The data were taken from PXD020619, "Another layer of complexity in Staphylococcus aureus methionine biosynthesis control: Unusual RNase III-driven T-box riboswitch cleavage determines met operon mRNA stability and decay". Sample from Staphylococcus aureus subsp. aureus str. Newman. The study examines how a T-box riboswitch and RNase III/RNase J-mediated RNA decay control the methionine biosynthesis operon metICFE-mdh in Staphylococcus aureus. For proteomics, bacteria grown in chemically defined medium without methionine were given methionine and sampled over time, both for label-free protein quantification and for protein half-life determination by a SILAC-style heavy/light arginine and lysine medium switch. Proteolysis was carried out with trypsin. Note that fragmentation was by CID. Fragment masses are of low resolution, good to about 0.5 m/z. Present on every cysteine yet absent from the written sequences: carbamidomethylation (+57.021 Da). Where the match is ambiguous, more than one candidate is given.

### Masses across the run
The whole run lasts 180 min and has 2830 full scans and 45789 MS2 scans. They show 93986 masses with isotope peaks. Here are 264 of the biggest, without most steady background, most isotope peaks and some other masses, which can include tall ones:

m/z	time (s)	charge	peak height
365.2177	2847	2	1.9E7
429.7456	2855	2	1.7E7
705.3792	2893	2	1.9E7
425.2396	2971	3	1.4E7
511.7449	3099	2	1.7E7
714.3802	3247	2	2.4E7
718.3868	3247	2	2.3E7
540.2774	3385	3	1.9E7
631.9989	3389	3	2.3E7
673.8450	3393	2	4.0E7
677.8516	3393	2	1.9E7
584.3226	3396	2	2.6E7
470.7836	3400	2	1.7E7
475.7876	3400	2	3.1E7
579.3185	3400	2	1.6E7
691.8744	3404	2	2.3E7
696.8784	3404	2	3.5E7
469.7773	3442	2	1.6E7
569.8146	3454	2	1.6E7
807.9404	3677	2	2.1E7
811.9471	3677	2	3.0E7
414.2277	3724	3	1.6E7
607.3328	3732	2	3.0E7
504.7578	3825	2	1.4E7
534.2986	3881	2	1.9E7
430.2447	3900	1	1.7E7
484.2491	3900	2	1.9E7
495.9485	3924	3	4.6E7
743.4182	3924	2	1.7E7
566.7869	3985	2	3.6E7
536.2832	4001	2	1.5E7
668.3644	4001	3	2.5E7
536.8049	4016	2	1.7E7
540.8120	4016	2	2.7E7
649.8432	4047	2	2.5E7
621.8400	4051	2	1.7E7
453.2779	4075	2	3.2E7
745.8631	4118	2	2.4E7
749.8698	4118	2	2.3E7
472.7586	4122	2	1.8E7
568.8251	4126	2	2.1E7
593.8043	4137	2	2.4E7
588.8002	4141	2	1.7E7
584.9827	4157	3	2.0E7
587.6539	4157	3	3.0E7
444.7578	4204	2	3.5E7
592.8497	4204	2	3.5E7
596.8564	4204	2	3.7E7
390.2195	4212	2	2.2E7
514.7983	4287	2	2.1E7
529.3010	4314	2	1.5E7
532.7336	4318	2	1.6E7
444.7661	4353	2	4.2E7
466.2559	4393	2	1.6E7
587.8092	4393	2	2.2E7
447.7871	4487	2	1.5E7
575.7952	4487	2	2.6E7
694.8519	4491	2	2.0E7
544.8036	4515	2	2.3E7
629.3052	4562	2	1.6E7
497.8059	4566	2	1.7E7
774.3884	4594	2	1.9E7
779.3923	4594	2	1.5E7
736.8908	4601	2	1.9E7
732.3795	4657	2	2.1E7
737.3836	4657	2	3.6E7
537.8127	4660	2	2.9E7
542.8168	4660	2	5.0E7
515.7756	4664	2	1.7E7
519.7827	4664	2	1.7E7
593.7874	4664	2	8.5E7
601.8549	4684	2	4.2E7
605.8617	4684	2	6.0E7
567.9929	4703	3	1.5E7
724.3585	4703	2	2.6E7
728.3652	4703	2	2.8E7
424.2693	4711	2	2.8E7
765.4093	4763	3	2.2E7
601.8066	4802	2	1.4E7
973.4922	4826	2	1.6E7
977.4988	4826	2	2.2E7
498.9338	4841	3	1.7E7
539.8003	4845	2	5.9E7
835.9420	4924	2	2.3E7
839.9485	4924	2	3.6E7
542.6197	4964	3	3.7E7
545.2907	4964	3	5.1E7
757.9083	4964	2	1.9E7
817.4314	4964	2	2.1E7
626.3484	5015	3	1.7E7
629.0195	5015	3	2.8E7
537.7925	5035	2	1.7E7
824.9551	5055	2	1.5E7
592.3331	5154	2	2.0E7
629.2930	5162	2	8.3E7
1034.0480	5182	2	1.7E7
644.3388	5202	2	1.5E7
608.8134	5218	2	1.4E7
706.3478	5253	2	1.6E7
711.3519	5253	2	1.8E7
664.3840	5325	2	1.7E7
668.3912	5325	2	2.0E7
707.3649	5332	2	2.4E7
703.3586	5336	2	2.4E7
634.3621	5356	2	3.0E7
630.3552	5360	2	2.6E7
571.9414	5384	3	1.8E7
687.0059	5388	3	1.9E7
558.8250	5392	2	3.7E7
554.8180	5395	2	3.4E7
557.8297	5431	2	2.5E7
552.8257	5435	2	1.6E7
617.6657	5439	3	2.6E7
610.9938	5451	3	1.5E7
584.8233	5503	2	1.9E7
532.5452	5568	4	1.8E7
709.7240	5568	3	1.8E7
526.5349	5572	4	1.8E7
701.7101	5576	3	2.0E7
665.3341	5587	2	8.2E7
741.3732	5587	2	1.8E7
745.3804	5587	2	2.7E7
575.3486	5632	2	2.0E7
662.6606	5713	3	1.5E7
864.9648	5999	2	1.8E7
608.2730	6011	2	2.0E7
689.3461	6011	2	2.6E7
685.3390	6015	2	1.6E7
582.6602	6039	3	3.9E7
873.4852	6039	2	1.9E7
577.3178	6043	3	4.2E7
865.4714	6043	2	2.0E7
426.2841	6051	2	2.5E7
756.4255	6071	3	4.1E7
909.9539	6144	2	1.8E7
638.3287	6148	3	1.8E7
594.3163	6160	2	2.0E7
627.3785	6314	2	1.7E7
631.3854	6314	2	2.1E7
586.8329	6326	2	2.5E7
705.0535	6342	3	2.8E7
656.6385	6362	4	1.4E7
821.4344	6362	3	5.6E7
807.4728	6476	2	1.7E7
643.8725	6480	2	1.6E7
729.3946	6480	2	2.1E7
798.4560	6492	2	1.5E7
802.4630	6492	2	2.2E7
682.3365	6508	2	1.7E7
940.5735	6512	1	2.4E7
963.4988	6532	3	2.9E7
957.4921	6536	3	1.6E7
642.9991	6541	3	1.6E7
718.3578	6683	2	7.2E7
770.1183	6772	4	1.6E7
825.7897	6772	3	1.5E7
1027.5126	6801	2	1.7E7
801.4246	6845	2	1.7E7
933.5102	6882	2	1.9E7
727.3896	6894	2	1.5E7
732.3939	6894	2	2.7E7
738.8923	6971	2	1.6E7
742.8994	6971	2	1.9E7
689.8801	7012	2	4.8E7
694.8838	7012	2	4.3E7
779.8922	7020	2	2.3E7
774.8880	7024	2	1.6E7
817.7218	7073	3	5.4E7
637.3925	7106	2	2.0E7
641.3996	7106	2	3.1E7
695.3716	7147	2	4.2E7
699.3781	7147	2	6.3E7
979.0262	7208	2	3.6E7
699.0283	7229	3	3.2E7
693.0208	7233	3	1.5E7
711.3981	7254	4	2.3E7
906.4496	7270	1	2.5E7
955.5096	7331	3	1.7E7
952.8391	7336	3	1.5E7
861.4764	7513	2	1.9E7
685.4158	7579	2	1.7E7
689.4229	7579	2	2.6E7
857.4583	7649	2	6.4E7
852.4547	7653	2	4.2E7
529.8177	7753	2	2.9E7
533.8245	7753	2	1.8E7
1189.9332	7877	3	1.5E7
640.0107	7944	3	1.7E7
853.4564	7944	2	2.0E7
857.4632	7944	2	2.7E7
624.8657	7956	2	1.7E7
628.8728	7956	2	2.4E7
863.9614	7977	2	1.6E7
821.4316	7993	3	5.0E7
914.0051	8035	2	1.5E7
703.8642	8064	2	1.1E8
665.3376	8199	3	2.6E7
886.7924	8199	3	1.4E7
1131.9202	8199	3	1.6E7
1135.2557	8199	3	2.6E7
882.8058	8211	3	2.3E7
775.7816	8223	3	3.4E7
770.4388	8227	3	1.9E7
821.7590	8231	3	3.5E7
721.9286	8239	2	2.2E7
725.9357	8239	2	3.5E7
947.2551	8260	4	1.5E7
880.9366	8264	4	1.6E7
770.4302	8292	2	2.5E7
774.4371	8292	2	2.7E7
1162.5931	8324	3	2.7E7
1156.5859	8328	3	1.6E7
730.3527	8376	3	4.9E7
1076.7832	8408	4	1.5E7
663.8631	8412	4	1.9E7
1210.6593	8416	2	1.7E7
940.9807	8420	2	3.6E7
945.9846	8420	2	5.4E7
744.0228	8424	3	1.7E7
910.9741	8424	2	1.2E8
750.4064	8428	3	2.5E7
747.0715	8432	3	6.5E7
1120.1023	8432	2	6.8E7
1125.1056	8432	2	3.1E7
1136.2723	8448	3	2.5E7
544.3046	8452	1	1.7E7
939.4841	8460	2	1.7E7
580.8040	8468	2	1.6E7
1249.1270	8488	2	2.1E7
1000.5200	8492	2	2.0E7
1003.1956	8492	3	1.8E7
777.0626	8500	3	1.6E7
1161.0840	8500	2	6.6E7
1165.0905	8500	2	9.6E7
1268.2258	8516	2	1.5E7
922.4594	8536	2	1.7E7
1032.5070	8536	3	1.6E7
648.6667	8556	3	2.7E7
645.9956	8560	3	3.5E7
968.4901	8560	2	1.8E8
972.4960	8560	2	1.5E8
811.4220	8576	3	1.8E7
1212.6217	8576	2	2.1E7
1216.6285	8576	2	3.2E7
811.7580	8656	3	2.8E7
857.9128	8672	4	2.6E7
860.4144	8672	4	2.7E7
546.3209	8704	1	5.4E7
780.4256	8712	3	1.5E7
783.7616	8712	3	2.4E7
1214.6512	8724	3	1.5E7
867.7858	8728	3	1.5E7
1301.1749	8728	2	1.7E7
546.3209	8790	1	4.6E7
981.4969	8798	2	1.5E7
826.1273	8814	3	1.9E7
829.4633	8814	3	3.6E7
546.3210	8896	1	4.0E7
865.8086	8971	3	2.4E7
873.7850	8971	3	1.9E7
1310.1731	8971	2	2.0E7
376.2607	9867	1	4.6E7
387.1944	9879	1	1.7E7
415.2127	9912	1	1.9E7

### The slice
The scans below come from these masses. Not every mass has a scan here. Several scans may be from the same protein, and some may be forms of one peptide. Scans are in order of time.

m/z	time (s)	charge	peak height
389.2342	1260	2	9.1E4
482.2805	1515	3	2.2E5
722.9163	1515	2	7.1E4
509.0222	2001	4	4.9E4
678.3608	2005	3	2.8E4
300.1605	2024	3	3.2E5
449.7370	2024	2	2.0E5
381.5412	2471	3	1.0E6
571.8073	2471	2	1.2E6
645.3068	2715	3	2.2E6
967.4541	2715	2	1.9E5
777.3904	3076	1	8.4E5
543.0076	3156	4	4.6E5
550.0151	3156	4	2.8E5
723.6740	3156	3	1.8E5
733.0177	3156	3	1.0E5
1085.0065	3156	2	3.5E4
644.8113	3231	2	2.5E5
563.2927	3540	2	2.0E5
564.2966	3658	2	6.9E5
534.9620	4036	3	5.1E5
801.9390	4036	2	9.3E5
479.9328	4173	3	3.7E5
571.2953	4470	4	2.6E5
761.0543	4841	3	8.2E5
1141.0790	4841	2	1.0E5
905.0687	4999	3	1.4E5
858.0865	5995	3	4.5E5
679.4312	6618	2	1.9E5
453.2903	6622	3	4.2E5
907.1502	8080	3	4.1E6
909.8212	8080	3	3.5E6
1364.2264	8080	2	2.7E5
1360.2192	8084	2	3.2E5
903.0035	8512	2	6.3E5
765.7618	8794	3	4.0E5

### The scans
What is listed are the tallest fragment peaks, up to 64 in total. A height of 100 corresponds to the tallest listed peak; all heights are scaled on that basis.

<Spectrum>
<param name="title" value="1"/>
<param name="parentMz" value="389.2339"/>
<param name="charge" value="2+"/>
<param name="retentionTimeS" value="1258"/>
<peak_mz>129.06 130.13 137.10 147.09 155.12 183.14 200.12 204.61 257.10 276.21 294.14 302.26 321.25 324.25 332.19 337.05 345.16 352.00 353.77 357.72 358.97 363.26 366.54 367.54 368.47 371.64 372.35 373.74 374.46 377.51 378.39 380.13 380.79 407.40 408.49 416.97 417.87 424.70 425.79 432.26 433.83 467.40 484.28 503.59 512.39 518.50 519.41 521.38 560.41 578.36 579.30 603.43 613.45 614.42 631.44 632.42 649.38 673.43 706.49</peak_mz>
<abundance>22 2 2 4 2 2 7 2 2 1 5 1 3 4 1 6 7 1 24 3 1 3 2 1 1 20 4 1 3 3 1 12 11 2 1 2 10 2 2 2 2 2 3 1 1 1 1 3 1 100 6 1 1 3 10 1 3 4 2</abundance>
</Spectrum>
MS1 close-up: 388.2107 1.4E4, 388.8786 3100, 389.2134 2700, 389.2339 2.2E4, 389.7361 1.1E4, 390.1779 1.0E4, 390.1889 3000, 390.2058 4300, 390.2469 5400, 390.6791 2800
Peptide call: AKGNLFK [99%]
Peak assignments: y1-H2O 129.06, y1 147.09, b2-NH3 183.14, b2 200.12, y2 294.14, y6++ 353.77, p-H2O++ 380.13, b5 484.28, y4 521.38, y5 578.36, y5 M+1 579.30, b6-NH3 614.42, b6 631.44, b6 M+1 632.42, y6 706.49

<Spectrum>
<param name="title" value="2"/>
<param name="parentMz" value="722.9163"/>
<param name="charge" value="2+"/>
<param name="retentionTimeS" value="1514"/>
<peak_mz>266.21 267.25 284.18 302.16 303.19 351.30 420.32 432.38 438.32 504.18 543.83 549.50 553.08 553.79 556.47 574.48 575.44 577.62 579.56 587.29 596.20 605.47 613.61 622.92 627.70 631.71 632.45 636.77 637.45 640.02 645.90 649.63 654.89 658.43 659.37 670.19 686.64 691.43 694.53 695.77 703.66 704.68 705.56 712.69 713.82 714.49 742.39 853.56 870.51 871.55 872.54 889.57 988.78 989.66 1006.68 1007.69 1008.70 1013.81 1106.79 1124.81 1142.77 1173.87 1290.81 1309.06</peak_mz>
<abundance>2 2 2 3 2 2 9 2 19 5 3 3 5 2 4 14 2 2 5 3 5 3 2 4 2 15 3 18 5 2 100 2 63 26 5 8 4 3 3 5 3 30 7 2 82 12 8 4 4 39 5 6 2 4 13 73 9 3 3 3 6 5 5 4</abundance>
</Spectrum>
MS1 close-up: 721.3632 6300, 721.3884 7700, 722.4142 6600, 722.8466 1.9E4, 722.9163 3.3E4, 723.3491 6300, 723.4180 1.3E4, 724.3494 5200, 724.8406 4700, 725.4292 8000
Peptide call: K[Label:13C(6)15N(2)]R[Label:13C(6)15N(4)]EFYEK[Label:13C(6)15N(2)]PSVK[Label:13C(6)15N(2)] [99%]
Peak assignments: y4-H2O 420.32, b3 432.38, y4 438.32, y5-H2O 556.47, y5 574.48, y5 M+1 575.44, b4 579.56, b10++ or y10-H2O++ 645.90, y10++ 654.89, y6 703.66, p-H2O++ 713.82, b5 742.39, b6-H2O 853.56, b6 871.55, b6 M+1 872.54, b7-H2O 989.66, b7 1007.69, b7 M+1 1008.70, y8 1013.81, y9 1142.77, b9-H2O 1173.87

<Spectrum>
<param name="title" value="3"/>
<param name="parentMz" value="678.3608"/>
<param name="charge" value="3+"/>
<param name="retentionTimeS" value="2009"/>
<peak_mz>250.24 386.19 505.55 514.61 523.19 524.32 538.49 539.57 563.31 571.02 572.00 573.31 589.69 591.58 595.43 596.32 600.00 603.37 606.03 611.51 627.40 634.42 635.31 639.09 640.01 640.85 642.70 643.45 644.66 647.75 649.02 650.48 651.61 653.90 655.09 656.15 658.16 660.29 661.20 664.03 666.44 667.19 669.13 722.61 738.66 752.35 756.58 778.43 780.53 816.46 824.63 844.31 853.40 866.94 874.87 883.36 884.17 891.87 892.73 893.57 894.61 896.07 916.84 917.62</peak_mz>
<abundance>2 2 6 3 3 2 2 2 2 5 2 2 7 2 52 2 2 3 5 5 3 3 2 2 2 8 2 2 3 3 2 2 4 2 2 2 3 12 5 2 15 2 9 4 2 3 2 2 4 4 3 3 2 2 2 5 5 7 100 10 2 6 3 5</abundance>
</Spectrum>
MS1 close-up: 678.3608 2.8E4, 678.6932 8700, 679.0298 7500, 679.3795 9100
Peptide call: IK[Label:13C(6)15N(2)]PNEHTQAIIEQHGGSR[Label:13C(6)15N(4)] [99%]
Peak assignments: b9++ 514.61, b10++ 571.02, y16+++ 595.43, y11++ 603.37, y6-NH3 634.42, y17+++ 640.85, y6 651.61, y13++ 722.61, y7 780.53, b14++ 824.63, y16++ 892.73

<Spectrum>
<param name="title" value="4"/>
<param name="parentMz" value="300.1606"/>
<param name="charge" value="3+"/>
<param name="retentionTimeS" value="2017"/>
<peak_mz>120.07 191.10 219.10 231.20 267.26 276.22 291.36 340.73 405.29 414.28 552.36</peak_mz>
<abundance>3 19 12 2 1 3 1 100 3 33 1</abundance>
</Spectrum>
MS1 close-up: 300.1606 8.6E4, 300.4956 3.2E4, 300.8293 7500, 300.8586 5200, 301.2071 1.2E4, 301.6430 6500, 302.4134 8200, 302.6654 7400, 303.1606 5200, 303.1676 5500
Peptide call: AFFKEEK [99%]
Peak assignments: imm(F) 120.07, a2 191.10, b2 219.10, y2 276.22, y5++ 340.73, y3 405.29, y6++ 414.28

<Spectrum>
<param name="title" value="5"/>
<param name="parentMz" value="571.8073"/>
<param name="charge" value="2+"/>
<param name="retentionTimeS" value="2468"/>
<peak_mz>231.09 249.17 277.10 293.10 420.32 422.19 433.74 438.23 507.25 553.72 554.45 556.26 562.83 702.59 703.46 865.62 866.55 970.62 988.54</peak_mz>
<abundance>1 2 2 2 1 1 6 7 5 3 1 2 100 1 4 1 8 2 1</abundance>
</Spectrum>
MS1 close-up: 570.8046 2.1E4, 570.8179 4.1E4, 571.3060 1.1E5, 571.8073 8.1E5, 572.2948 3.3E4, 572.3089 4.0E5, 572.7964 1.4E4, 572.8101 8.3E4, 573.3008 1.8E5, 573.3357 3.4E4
Relative to scan 2, this peptide measures about 302.22 Da lighter. Shared peaks include scan 2's y4 and y6. Moved by the same mass: scan 2's b4 to 277.10 (b2 here).
Peptide call: EFYEK[Label:13C(6)15N(2)]PSVK[Label:13C(6)15N(2)] [99%]
Peak assignments: a2 249.17, b2 277.10, y4-H2O 420.32, b3-H2O 422.19, y7++ 433.74, y4 438.23, y8++ 507.25, y5-H2O 556.26, p-H2O++ 562.83, y6 703.46, y7 866.55, b8 988.54

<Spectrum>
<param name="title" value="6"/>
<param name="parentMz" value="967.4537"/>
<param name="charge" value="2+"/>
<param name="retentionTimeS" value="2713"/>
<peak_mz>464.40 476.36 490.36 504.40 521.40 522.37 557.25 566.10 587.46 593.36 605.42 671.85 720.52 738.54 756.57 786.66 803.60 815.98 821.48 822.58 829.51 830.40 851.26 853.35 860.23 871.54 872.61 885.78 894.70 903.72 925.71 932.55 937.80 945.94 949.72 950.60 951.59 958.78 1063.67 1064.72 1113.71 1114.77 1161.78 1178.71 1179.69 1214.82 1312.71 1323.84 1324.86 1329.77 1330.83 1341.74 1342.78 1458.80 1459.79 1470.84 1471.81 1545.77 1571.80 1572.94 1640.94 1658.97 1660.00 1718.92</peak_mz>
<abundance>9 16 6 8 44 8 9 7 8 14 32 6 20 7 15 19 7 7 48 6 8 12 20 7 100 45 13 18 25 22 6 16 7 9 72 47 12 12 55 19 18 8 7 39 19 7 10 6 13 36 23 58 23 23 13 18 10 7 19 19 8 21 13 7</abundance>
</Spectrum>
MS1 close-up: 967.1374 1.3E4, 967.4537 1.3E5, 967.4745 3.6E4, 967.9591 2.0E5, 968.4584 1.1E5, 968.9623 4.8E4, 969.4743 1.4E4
Peptide call: SKFTEYDNKTDESIEK [99%]
Peak assignments: b4 464.40, y4 476.36, y5-H2O 587.46, b5 593.36, y5 605.42, y6 720.52, b6-H2O 738.54, b6 756.57, y13++ 786.66, y7-H2O 803.60, y7 821.48, y7 M+1 822.58, y14-H2O++ 851.26, y14++ 860.23, b7 871.54, b7 M+1 872.61, b15++ 894.70, y8-NH3 932.55, y8 949.72, y8 M+1 950.60, p-H2O++ 958.78, y9 1063.67, y9 M+1 1064.72, b9 1113.71, b9 M+1 1114.77, y10-NH3 1161.78, y10 1178.71, y10 M+1 1179.69, b10 1214.82, b11-NH3 1312.71, y11-H2O 1323.84, b11 1329.77, b11 M+1 1330.83, y11 1341.74, y11 M+1 1342.78, b12 1458.80, b12 M+1 1459.79, y12 1470.84, y12 M+1 1471.81, b13 1545.77, y13 1571.80, y13 M+1 1572.94, b14-H2O 1640.94, b14 1658.97, b14 M+1 1660.00, y14 1718.92

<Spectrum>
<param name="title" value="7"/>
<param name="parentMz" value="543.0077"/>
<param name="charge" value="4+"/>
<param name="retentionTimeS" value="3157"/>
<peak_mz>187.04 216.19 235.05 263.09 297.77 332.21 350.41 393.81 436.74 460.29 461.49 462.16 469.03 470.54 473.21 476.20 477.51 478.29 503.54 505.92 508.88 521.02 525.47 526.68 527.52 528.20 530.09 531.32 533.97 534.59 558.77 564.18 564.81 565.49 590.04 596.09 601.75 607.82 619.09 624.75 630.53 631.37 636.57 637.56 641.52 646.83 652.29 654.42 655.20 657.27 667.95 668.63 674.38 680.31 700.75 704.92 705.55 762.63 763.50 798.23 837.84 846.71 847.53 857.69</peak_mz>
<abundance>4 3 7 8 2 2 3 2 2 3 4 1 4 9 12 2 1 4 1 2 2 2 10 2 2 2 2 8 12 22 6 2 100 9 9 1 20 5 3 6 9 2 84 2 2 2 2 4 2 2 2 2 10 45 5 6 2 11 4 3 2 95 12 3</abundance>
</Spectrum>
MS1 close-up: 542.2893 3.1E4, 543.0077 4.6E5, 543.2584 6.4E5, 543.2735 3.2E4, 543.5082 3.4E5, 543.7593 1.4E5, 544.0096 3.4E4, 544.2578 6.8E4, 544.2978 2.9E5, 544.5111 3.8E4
Peptide call: MMSQPADTEEGRIEQYKR [99%]
Peak assignments: a2 235.05, b2 263.09, y11+++ 470.54, b4 478.29, y8++ 525.47, y14+++ 564.81, y9++ 590.04, y16-H2O+++ 630.53, y16+++ 636.57, y10++ 654.42, y17+++ 680.31, y11++ 704.92, y12++ 762.63, y14++ 846.71

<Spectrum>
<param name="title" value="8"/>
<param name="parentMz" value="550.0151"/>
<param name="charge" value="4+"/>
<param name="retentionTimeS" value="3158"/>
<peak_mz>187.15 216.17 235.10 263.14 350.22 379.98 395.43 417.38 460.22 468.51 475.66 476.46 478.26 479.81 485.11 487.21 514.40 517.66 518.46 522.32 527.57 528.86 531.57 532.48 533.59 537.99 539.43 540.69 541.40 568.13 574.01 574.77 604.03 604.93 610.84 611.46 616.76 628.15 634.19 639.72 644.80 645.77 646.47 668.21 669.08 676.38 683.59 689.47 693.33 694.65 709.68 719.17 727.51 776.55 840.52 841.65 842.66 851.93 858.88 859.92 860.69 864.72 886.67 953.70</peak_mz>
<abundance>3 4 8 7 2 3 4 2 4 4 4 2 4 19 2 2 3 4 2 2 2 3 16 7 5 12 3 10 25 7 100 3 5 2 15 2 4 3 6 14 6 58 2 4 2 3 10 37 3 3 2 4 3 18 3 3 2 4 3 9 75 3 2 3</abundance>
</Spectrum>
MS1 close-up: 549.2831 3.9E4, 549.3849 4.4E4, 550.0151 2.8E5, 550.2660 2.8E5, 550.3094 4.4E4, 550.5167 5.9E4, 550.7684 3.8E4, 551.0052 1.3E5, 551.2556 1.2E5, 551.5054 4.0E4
Compared with scan 7, this peptide measures about 28.03 Da heavier. Recurring here: that scan's b2 and b4. Moved by the same mass, divided by the ion's charge: scan 7's y9++ to 604.03, y11+++ to 479.81, y12++ to 776.55, y14++ to 860.69, y14+++ to 574.01.
Peptide call: MMSQPADTEEGR[Label:13C(6)15N(4)]IEQYK[Label:13C(6)15N(2)]R[Label:13C(6)15N(4)] [99%]
Peak assignments: a2 235.10, b2 263.14, b3 350.22, b4-H2O 460.22, b4 478.26, y11+++ 479.81, y14+++ 574.01, y9++ 604.03, y15-H2O+++ 610.84, y16+++ 645.77, y17-H2O+++ 683.59, y17+++ 689.47, y12++ 776.55, y14++ 860.69

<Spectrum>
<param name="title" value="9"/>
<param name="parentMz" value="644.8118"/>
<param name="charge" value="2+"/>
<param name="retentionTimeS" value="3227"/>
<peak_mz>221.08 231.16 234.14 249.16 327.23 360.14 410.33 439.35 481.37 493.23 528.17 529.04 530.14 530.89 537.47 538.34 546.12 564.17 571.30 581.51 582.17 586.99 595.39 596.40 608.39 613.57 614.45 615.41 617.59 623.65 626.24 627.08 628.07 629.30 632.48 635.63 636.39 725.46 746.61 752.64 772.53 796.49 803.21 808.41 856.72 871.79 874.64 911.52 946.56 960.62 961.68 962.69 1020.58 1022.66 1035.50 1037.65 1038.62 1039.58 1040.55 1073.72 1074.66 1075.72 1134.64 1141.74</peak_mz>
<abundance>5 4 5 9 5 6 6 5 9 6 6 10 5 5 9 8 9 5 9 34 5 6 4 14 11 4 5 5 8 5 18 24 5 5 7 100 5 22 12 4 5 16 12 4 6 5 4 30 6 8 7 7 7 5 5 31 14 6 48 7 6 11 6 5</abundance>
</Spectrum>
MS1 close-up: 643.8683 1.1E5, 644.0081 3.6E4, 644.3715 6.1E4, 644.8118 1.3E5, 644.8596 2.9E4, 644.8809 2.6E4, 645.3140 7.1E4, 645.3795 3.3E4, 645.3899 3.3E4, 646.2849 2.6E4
Peptide call: FTEDAEDAGVVK[Label:13C(6)15N(2)] [99%]
Peak assignments: a2 221.08, b2-H2O 231.16, b2 249.16, b3-H2O 360.14, y4 410.33, y5 481.37, b4 493.23, b5-H2O 546.12, b5 564.17, y11++ 571.30, y6 596.40, p-H2O++ 635.63, y7 725.46, y8 796.49, b7 808.41, y9 911.52, b10 1035.50, y10 1040.55, b11 1134.64, y11 1141.74

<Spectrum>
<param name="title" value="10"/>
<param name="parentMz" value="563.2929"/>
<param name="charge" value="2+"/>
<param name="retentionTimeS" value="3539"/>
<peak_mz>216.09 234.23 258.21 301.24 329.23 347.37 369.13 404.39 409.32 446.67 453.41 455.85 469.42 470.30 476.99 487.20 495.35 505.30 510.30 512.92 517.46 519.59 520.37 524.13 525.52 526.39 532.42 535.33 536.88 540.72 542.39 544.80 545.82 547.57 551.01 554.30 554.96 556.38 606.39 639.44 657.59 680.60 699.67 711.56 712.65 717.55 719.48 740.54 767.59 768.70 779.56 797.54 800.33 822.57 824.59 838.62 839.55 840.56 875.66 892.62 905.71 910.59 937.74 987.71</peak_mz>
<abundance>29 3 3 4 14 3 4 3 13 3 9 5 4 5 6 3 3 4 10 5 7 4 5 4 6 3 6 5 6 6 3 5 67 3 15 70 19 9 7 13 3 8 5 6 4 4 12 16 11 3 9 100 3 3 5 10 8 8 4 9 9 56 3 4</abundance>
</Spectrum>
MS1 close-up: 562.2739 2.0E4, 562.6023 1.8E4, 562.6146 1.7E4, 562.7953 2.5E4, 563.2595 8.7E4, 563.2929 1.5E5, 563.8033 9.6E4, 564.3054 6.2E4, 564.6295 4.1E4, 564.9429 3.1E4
Peptide call: TNIGTEYLSK [99%]
Peak assignments: b2 216.09, y2 234.23, a3 301.24, b3 329.23, y3 347.37, b4-NH3 369.13, b5-H2O 469.42, b5-NH3 470.30, b5 487.20, y4 510.30, p-H2O++ 554.30, y5 639.44, y6 740.54, b7 or y7-H2O 779.56, y7 797.54, b8 892.62, y8 910.59

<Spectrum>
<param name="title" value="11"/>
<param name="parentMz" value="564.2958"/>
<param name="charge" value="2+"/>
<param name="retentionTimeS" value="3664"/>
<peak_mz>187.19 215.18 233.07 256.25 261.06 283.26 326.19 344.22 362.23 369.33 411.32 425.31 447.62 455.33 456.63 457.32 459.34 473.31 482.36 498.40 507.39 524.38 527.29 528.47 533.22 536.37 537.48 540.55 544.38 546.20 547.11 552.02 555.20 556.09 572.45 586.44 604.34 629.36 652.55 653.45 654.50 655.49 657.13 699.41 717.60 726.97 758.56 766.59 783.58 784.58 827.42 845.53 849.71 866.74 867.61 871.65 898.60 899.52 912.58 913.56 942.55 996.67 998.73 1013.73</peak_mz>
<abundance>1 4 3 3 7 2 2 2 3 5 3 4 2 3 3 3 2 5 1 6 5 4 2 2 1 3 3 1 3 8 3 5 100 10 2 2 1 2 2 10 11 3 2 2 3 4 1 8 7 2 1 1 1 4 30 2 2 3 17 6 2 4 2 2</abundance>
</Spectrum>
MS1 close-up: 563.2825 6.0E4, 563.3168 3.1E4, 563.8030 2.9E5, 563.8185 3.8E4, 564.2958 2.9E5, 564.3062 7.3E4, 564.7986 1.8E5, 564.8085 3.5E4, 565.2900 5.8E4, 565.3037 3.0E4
Peptide call: METLELQGAK[Label:13C(6)15N(2)] [99%]
Peak assignments: b2 261.06, y3 283.26, b3 362.23, y4 411.32, b4-H2O 457.32, y5-NH3 507.39, y5 524.38, p-H2O++ 555.20, b5 604.34, y6 653.45, b6-H2O 699.41, y7 766.59, b7 845.53, y8 867.61, y9 996.67

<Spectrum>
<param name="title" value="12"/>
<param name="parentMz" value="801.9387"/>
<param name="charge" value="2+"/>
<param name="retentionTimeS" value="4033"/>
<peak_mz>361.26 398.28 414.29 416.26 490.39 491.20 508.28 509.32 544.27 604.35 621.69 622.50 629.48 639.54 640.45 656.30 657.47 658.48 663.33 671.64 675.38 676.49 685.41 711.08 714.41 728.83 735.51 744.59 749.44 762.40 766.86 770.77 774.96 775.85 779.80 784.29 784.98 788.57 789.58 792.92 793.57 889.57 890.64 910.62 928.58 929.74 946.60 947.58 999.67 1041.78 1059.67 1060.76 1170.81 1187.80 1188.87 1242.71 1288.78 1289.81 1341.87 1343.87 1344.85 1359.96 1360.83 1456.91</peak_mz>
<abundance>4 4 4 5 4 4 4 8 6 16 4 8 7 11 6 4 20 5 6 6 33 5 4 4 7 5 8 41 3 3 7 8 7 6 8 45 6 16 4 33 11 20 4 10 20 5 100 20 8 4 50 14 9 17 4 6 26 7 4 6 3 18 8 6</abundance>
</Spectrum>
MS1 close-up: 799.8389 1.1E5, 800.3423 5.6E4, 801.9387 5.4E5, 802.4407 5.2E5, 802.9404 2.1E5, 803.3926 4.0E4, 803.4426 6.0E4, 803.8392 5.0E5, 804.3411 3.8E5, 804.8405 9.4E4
Peptide call: DKATQLGTIANETIK [99%]
Peak assignments: y3 361.26, b4-H2O 398.28, b4 416.26, y4 490.39, b5 544.27, y5 604.35, a6 629.48, b6-H2O 639.54, b6 657.47, y6 675.38, y6 M+1 676.49, b7 714.41, y14++ 744.59, y7 788.57, y7 M+1 789.58, p-H2O++ 792.92, y8 889.57, y8 M+1 890.64, b9-H2O 910.62, b9 928.58, b9 M+1 929.74, y9 946.60, y9 M+1 947.58, b10 999.67, y10 1059.67, y10 M+1 1060.76, y11 1187.80, y11 M+1 1188.87, b12 1242.71, y12 1288.78, y12 M+1 1289.81, y13-H2O 1341.87, b13 1343.87, b13 M+1 1344.85, y13 1359.96, y13 M+1 1360.83, b14 1456.91

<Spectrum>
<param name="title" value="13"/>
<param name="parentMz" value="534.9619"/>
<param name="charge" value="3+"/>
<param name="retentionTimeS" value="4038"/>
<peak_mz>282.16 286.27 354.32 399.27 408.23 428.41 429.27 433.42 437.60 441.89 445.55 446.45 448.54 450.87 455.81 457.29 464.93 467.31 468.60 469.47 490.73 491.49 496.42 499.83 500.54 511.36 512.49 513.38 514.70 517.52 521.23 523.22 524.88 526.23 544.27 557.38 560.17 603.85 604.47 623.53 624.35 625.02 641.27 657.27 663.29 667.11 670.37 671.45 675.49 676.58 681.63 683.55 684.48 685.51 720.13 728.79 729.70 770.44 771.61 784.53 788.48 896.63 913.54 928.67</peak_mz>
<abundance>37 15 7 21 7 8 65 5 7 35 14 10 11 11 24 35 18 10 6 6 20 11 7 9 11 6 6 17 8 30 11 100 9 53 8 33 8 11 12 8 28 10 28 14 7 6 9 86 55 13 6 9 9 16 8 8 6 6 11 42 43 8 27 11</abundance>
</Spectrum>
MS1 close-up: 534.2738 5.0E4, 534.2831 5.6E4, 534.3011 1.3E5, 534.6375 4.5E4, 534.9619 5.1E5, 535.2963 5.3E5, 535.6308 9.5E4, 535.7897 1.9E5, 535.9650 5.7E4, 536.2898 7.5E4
Same neutral mass as scan 12, at another charge and at about the same time. The peaks in common include scan 12's b5, b9, y5, y6 and y7.
Peptide call: DKATQLGTIANETIK [99%]
Peak assignments: b4-NH3 or b8-H2O++ 399.27, b8++ 408.23, y8++ 445.55, b9++ or y9-H2O++ 464.93, b10++ 500.54, b5-H2O 526.23, b5 544.27, b11++ 557.38, y5 604.47, b6 or y6-H2O 657.27, y6 675.49, y6 M+1 676.58, b14-H2O++ 720.13, y7 788.48, b9 928.67

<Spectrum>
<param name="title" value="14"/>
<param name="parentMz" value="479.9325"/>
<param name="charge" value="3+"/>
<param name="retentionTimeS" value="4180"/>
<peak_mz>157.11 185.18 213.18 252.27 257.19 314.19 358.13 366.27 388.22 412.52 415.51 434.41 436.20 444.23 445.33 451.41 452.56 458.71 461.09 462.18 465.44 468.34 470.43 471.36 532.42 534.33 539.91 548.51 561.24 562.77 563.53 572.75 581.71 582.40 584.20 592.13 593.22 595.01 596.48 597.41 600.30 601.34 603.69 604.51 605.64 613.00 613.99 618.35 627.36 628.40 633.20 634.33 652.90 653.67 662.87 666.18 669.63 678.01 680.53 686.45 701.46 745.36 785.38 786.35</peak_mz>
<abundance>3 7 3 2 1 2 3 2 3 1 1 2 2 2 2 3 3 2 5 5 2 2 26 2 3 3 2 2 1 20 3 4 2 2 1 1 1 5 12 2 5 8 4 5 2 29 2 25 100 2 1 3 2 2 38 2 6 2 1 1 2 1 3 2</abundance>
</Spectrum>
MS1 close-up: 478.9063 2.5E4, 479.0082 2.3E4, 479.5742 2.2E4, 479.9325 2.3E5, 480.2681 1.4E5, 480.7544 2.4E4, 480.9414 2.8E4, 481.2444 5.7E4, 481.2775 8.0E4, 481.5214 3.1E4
Peptide call: unassigned

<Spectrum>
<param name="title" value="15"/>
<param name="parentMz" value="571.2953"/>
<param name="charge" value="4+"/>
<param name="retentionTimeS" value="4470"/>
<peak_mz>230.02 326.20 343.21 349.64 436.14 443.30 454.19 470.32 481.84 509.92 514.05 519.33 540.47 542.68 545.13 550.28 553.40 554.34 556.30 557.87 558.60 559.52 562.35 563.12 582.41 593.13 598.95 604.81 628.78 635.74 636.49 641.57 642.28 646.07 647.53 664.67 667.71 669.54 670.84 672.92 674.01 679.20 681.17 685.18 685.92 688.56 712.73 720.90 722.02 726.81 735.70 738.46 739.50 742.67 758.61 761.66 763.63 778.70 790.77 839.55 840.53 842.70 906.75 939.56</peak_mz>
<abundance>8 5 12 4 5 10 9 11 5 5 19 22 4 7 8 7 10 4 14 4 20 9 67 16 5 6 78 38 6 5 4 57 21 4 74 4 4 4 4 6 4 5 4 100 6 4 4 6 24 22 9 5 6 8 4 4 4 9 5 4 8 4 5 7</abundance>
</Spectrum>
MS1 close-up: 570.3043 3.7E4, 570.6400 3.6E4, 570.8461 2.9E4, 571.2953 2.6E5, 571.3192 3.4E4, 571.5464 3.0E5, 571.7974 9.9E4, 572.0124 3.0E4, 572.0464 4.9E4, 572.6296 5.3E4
Peptide call: DNLQQQLDANEQK[Label:13C(6)15N(2)]IEEGK[Label:13C(6)15N(2)]R[Label:13C(6)15N(4)] [99%]
Peak assignments: b2 230.02, b3 343.21, b4-NH3 454.19, b9++ 514.05, y13+++ 519.33, y15+++ 604.81, y10++ 628.78, y16+++ 647.53, y17+++ 685.18, y12++ 722.02, y13++ 778.70, b7 840.53

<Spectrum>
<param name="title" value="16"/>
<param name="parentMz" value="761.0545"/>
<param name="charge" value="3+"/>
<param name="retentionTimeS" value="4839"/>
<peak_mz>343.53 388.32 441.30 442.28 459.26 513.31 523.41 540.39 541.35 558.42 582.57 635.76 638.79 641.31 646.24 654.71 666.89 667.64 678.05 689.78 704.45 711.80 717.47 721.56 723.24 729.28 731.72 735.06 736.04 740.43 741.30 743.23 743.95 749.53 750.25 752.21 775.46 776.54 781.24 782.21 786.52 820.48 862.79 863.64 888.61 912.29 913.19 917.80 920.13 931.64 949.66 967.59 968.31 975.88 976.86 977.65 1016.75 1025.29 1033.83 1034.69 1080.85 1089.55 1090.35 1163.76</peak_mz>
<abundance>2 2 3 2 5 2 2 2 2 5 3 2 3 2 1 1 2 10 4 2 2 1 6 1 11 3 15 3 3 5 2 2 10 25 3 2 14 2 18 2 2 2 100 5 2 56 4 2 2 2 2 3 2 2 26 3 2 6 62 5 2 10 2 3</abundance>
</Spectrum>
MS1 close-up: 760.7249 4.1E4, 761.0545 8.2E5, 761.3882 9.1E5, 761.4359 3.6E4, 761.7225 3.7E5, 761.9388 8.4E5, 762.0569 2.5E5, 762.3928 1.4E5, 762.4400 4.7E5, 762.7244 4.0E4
Peptide call: NTNEVYVQGLSTSLPEHVQR[Label:13C(6)15N(4)] [99%]
Peak assignments: b4-H2O 441.30, b4 459.26, b5-H2O 540.39, b5 558.42, y10++ 582.57, y12++ 667.64, y19+++ or y13-NH3++ 723.24, y13++ 731.72, y6 775.46, y6 M+1 776.54, y14++ 781.24, y15++ 862.79, y16++ 912.29, y17-H2O++ 967.59, y17++ 976.86, y18++ 1033.83, y10 1163.76

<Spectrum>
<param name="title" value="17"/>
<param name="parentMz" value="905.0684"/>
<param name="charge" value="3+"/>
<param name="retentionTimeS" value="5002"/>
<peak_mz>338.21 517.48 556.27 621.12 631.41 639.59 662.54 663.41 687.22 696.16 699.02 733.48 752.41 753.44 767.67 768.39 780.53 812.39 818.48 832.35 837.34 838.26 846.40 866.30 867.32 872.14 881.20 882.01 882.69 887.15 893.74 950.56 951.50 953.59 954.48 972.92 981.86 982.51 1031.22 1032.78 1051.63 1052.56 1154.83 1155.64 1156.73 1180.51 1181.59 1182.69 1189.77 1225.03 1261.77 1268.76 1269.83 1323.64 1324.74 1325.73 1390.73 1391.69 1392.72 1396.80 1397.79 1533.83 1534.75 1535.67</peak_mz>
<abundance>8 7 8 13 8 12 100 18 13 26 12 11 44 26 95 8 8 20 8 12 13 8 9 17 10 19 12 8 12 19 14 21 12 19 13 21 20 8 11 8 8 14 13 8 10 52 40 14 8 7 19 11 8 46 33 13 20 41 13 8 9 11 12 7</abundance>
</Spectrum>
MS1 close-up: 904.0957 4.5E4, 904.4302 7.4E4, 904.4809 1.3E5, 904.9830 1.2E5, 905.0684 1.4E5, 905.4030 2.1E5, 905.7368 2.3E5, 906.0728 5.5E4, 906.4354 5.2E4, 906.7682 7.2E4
Peptide call: RDYGESELTEPLPDSASNPDSDYR [99%]
Peak assignments: y2 338.21, b9-H2O++ 517.48, y10++ 556.27, b11++ 639.59, y12++ 662.54, b12++ 696.16, y6 752.41, y6 M+1 753.44, y14++ 767.67, y15++ 832.35, b7 837.34, b7 M+1 838.26, y7 866.30, y7 M+1 867.32, b16-H2O++ 872.14, b16++ 881.20, y16++ 882.69, b8 950.56, b8 M+1 951.50, y8 953.59, y8 M+1 954.48, b18++ 981.86, b9 1051.63, b10 1180.51, b10 M+1 1181.59, y12 1323.64, y12 M+1 1324.74, b12 1390.73, y14 1533.83, y14 M+1 1534.75

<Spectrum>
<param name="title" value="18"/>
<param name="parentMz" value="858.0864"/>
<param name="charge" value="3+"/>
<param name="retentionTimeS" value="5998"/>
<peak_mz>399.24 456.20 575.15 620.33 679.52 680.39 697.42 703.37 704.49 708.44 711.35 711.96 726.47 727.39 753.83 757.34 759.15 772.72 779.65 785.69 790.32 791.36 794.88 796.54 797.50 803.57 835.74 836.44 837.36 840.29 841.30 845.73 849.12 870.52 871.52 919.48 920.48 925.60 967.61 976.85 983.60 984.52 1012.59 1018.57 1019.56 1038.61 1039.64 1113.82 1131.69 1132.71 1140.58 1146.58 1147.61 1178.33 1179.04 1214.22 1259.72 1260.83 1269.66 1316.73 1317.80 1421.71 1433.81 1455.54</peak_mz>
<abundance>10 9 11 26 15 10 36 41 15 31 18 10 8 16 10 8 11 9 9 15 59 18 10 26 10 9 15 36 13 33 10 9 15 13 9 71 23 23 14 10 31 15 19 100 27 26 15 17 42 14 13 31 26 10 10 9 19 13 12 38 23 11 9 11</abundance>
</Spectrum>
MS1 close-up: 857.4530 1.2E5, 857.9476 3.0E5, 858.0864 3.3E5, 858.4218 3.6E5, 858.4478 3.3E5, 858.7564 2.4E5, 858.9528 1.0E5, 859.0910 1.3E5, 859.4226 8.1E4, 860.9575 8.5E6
Peptide call: DREQVVSTFMGNGLAIPHGTDEAK [90%]
Peak assignments: y6 620.33, b13++ 711.35, b6 727.39, y7 757.34, b15++ 803.57, y9 967.61, b18++ 976.85, y10 1038.61, y10 M+1 1039.64, b21++ 1113.82, b22++ 1178.33, b13 1421.71

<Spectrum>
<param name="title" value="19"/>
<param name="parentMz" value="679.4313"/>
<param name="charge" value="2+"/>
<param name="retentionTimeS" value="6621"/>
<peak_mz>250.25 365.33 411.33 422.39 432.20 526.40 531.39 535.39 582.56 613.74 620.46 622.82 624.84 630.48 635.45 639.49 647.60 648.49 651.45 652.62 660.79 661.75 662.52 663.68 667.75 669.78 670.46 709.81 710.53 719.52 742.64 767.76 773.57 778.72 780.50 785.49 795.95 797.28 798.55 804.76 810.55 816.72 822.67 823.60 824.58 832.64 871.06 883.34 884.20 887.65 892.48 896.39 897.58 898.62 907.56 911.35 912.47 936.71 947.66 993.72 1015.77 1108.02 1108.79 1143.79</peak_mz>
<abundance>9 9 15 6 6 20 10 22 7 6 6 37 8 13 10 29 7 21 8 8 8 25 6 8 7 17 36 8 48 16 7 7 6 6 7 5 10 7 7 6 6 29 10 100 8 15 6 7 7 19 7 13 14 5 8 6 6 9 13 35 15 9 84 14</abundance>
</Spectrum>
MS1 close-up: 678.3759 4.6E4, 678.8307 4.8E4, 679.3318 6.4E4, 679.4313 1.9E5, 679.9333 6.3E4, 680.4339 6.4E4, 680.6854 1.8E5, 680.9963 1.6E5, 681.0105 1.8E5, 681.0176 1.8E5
Peptide call: LK[Label:13C(6)15N(2)]DGILAIDLLR[Label:13C(6)15N(4)] [99%]
Peak assignments: b2 250.25, b3 365.33, y3 411.33, b4 422.39, y4 526.40, b5 535.39, a6 620.46, y11++ 622.82, b6-H2O 630.48, y5 639.49, b6 648.49, p-H2O++ 670.46, y6 710.53, b7 719.52, y7 823.60, y7 M+1 824.58, b8 832.64, y8 936.71, b9 947.66, y9 993.72, y10 1108.79

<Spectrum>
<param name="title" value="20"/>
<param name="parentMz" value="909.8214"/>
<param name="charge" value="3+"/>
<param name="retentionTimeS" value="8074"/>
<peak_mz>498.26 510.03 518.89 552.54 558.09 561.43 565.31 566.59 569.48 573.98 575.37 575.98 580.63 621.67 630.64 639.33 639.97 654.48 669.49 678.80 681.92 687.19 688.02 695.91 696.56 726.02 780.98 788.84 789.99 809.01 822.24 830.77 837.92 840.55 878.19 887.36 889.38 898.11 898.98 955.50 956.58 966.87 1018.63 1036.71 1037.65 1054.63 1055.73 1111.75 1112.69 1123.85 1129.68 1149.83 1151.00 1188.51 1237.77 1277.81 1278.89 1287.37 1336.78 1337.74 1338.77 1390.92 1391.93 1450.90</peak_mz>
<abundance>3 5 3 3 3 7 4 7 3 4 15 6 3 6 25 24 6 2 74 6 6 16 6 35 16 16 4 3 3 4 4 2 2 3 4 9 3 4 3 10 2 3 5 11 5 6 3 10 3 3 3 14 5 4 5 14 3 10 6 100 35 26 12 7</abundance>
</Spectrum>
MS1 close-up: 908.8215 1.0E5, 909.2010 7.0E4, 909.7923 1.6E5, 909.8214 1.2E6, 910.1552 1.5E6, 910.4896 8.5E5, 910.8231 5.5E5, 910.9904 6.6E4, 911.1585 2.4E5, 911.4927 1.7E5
Peptide call: TNVIHSGLTLLQIPEGVDWDGEVVK[Label:13C(6)15N(2)] [99%]
Peak assignments: b11++ 575.37, b12-H2O++ 630.64, b12++ 639.33, y6 654.48, y12++ 669.49, b13-H2O++ 687.19, b13++ 695.91, y13++ 726.02, b15++ 809.01, y7 840.55, b17++ 887.36, y8 955.50, y8 M+1 956.58, b10-H2O 1018.63, b10 1036.71, y9 1054.63, y9 M+1 1055.73, y10 1111.75, y10 M+1 1112.69, b21++ 1123.85, b11 1149.83, b11 M+1 1151.00, b23++ 1237.77, b12 1277.81, b12 M+1 1278.89, b24++ 1287.37, y12 1337.74, y12 M+1 1338.77, b13 1390.92, b13 M+1 1391.93, y13 1450.90

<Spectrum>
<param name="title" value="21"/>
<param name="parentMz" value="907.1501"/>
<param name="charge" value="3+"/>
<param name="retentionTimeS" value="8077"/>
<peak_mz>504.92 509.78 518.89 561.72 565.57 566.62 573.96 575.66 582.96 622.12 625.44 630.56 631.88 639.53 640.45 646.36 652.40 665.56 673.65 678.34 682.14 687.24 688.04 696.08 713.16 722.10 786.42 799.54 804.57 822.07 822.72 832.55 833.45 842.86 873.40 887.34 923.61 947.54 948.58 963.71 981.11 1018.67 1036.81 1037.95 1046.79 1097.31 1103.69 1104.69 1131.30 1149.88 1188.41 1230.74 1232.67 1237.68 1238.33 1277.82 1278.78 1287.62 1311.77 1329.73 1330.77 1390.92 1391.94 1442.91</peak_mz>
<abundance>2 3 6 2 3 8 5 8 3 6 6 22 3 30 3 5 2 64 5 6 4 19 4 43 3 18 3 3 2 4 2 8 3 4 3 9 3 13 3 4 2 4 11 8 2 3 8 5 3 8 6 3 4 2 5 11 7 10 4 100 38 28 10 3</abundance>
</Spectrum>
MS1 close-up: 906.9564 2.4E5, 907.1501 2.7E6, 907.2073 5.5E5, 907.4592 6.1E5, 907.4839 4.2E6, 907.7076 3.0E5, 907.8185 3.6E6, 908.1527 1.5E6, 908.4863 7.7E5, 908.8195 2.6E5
Relative to scan 20, the neutral mass is about 8.01 Da lighter. Recurring here: that scan's b11, b11++, b12, b12++, b13, b13++, b17++ and b24++. Shifted by that mass: scan 20's y6 to 646.36, y7 to 832.55, y8 to 947.54, y10 to 1103.69, y12 to 1329.73.
Peptide call: TNVIHSGLTLLQIPEGVDWDGEVVK [99%]
Peak assignments: b10++ 518.89, b5 565.57, b11-H2O++ 566.62, b11++ 575.66, b12-H2O++ 630.56, b12++ 639.53, y6 646.36, b6 652.40, y12++ 665.56, b13-H2O++ 687.24, b13++ 696.08, y13++ 722.10, b8-H2O 804.57, y7 832.55, y7 M+1 833.45, b17++ 887.34, b9 923.61, y8 947.54, y8 M+1 948.58, b10-H2O 1018.67, b10 1036.81, b10 M+1 1037.95, y10 1103.69, y10 M+1 1104.69, b11 1149.88, b22++ 1188.41, y11 1232.67, b12 1277.82, b12 M+1 1278.78, b24++ 1287.62, y12-H2O 1311.77, y12 1329.73, y12 M+1 1330.77, b13 1390.92, b13 M+1 1391.94, y13 1442.91

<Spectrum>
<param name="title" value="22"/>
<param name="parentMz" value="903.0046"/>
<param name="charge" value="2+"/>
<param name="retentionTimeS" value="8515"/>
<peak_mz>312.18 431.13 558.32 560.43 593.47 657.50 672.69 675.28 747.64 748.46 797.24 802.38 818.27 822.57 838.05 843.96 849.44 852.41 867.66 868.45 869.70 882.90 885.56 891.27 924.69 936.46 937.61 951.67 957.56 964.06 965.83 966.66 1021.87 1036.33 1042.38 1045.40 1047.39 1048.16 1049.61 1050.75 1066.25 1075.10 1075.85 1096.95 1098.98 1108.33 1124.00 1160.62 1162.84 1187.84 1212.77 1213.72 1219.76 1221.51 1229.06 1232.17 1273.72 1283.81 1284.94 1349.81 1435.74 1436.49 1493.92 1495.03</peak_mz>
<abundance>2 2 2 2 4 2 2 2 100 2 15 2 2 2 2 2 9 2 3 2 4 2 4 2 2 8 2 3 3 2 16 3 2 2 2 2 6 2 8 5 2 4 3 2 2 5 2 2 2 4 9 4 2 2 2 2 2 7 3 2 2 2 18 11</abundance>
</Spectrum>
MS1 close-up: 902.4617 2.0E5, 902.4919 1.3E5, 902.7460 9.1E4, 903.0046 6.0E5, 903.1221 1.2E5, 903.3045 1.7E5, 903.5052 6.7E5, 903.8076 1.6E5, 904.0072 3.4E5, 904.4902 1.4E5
Peptide call: VLVPLAYINFDEYIK[Label:13C(6)15N(2)] [99%]
Peak assignments: y4 560.43, b6 593.47, y12++ 747.64, y13++ 797.24, y6 822.57, b8 869.70, y7 936.46, y7 M+1 937.61, b9-H2O 965.83, y8 1049.61, y8 M+1 1050.75, y9 1212.77, y9 M+1 1213.72, y10 1283.81, y10 M+1 1284.94, y12 1493.92, y12 M+1 1495.03

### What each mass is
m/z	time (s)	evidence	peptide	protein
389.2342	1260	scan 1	AKGNLFK	Uncharacterized protein (A0A0H3K8U0)
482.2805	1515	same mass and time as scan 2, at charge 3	K[Label:13C(6)15N(2)]R[Label:13C(6)15N(4)]EFYEK[Label:13C(6)15N(2)]PSVK[Label:13C(6)15N(2)]	rpsU
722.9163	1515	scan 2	K[Label:13C(6)15N(2)]R[Label:13C(6)15N(4)]EFYEK[Label:13C(6)15N(2)]PSVK[Label:13C(6)15N(2)]	rpsU
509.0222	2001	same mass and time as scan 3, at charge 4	IK[Label:13C(6)15N(2)]PNEHTQAIIEQHGGSR[Label:13C(6)15N(4)]	mnmG
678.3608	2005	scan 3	IK[Label:13C(6)15N(2)]PNEHTQAIIEQHGGSR[Label:13C(6)15N(4)]	mnmG
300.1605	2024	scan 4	AFFKEEK	Uncharacterized protein (A0A0H3K8U0)
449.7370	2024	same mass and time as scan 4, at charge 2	AFFKEEK	Uncharacterized protein (A0A0H3K8U0)
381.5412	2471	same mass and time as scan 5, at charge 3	EFYEK[Label:13C(6)15N(2)]PSVK[Label:13C(6)15N(2)]	rpsU
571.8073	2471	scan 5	EFYEK[Label:13C(6)15N(2)]PSVK[Label:13C(6)15N(2)]	rpsU
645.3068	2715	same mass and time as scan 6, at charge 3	SKFTEYDNKTDESIEK	Uncharacterized protein (A0A0H3K8U0)
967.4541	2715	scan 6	SKFTEYDNKTDESIEK	Uncharacterized protein (A0A0H3K8U0)
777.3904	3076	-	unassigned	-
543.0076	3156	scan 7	MMSQPADTEEGRIEQYKR	SAV2581
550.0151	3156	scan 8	MMSQPADTEEGR[Label:13C(6)15N(4)]IEQYK[Label:13C(6)15N(2)]R[Label:13C(6)15N(4)]	SAV2581
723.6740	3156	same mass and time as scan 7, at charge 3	MMSQPADTEEGRIEQYKR	SAV2581
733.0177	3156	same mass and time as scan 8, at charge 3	MMSQPADTEEGR[Label:13C(6)15N(4)]IEQYK[Label:13C(6)15N(2)]R[Label:13C(6)15N(4)]	SAV2581
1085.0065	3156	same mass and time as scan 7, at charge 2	MMSQPADTEEGRIEQYKR	SAV2581
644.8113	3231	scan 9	FTEDAEDAGVVK[Label:13C(6)15N(2)]	femA
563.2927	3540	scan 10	TNIGTEYLSK	mnmG
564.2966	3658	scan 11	METLELQGAK[Label:13C(6)15N(2)]	SAV2581
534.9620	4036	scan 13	DKATQLGTIANETIK	Uncharacterized protein (A0A0H3K8U0)
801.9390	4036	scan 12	DKATQLGTIANETIK	Uncharacterized protein (A0A0H3K8U0)
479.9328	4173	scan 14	unassigned	-
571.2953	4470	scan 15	DNLQQQLDANEQK[Label:13C(6)15N(2)]IEEGK[Label:13C(6)15N(2)]R[Label:13C(6)15N(4)]	femA
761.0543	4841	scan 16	NTNEVYVQGLSTSLPEHVQR[Label:13C(6)15N(4)]	mnmG
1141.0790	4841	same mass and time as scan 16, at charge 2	NTNEVYVQGLSTSLPEHVQR[Label:13C(6)15N(4)]	mnmG
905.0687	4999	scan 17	RDYGESELTEPLPDSASNPDSDYR	SAV2581
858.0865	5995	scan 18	DREQVVSTFMGNGLAIPHGTDEAK	mtlF
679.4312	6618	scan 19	LK[Label:13C(6)15N(2)]DGILAIDLLR[Label:13C(6)15N(4)]	mnmG
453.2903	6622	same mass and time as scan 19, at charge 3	LK[Label:13C(6)15N(2)]DGILAIDLLR[Label:13C(6)15N(4)]	mnmG
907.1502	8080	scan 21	TNVIHSGLTLLQIPEGVDWDGEVVK	mtlF
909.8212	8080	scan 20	TNVIHSGLTLLQIPEGVDWDGEVVK[Label:13C(6)15N(2)]	mtlF
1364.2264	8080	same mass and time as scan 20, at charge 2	TNVIHSGLTLLQIPEGVDWDGEVVK[Label:13C(6)15N(2)]	mtlF
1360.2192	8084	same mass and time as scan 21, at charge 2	TNVIHSGLTLLQIPEGVDWDGEVVK	mtlF
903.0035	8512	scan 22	VLVPLAYINFDEYIK[Label:13C(6)15N(2)]	femA
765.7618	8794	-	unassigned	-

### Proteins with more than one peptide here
- Scans 1, 4, 6, 12 and 13: 4 peptides of Uncharacterized protein (NWMN_1645, A0A0H3K8U0). These scans cover residues 2-8, 51-65 and 84-106 of its 140 residues.
- Scans 2 and 5: 2 peptides of Small ribosomal subunit protein bS21 (rpsU, A6QHB8). These scans cover residues 34-44 of its 58 residues.
- Scans 3, 10, 16 and 19: 4 peptides of tRNA uridine 5-carboxymethylaminomethyl modification enzyme MnmG (mnmG, A6QKK1). These scans cover residues 138-147, 300-319 and 482-511 of its 625 residues.
- Scans 7, 8, 11 and 17: 3 peptides of Uncharacterized hydrolase SAV2581 (SAV2581, Q99R57). These scans cover residues 1-10, 54-77 and 176-193 of its 276 residues.
- Scans 9, 15 and 22: 3 peptides of Aminoacyltransferase FemA (femA, P0A0A5). These scans cover residues 236-250, 284-302 and 370-381 of its 420 residues.
- Scans 18, 20 and 21: 2 peptides of Mannitol-specific phosphotransferase enzyme IIA component (mtlF, P0A0D7). These scans cover residues 46-94 of its 144 residues.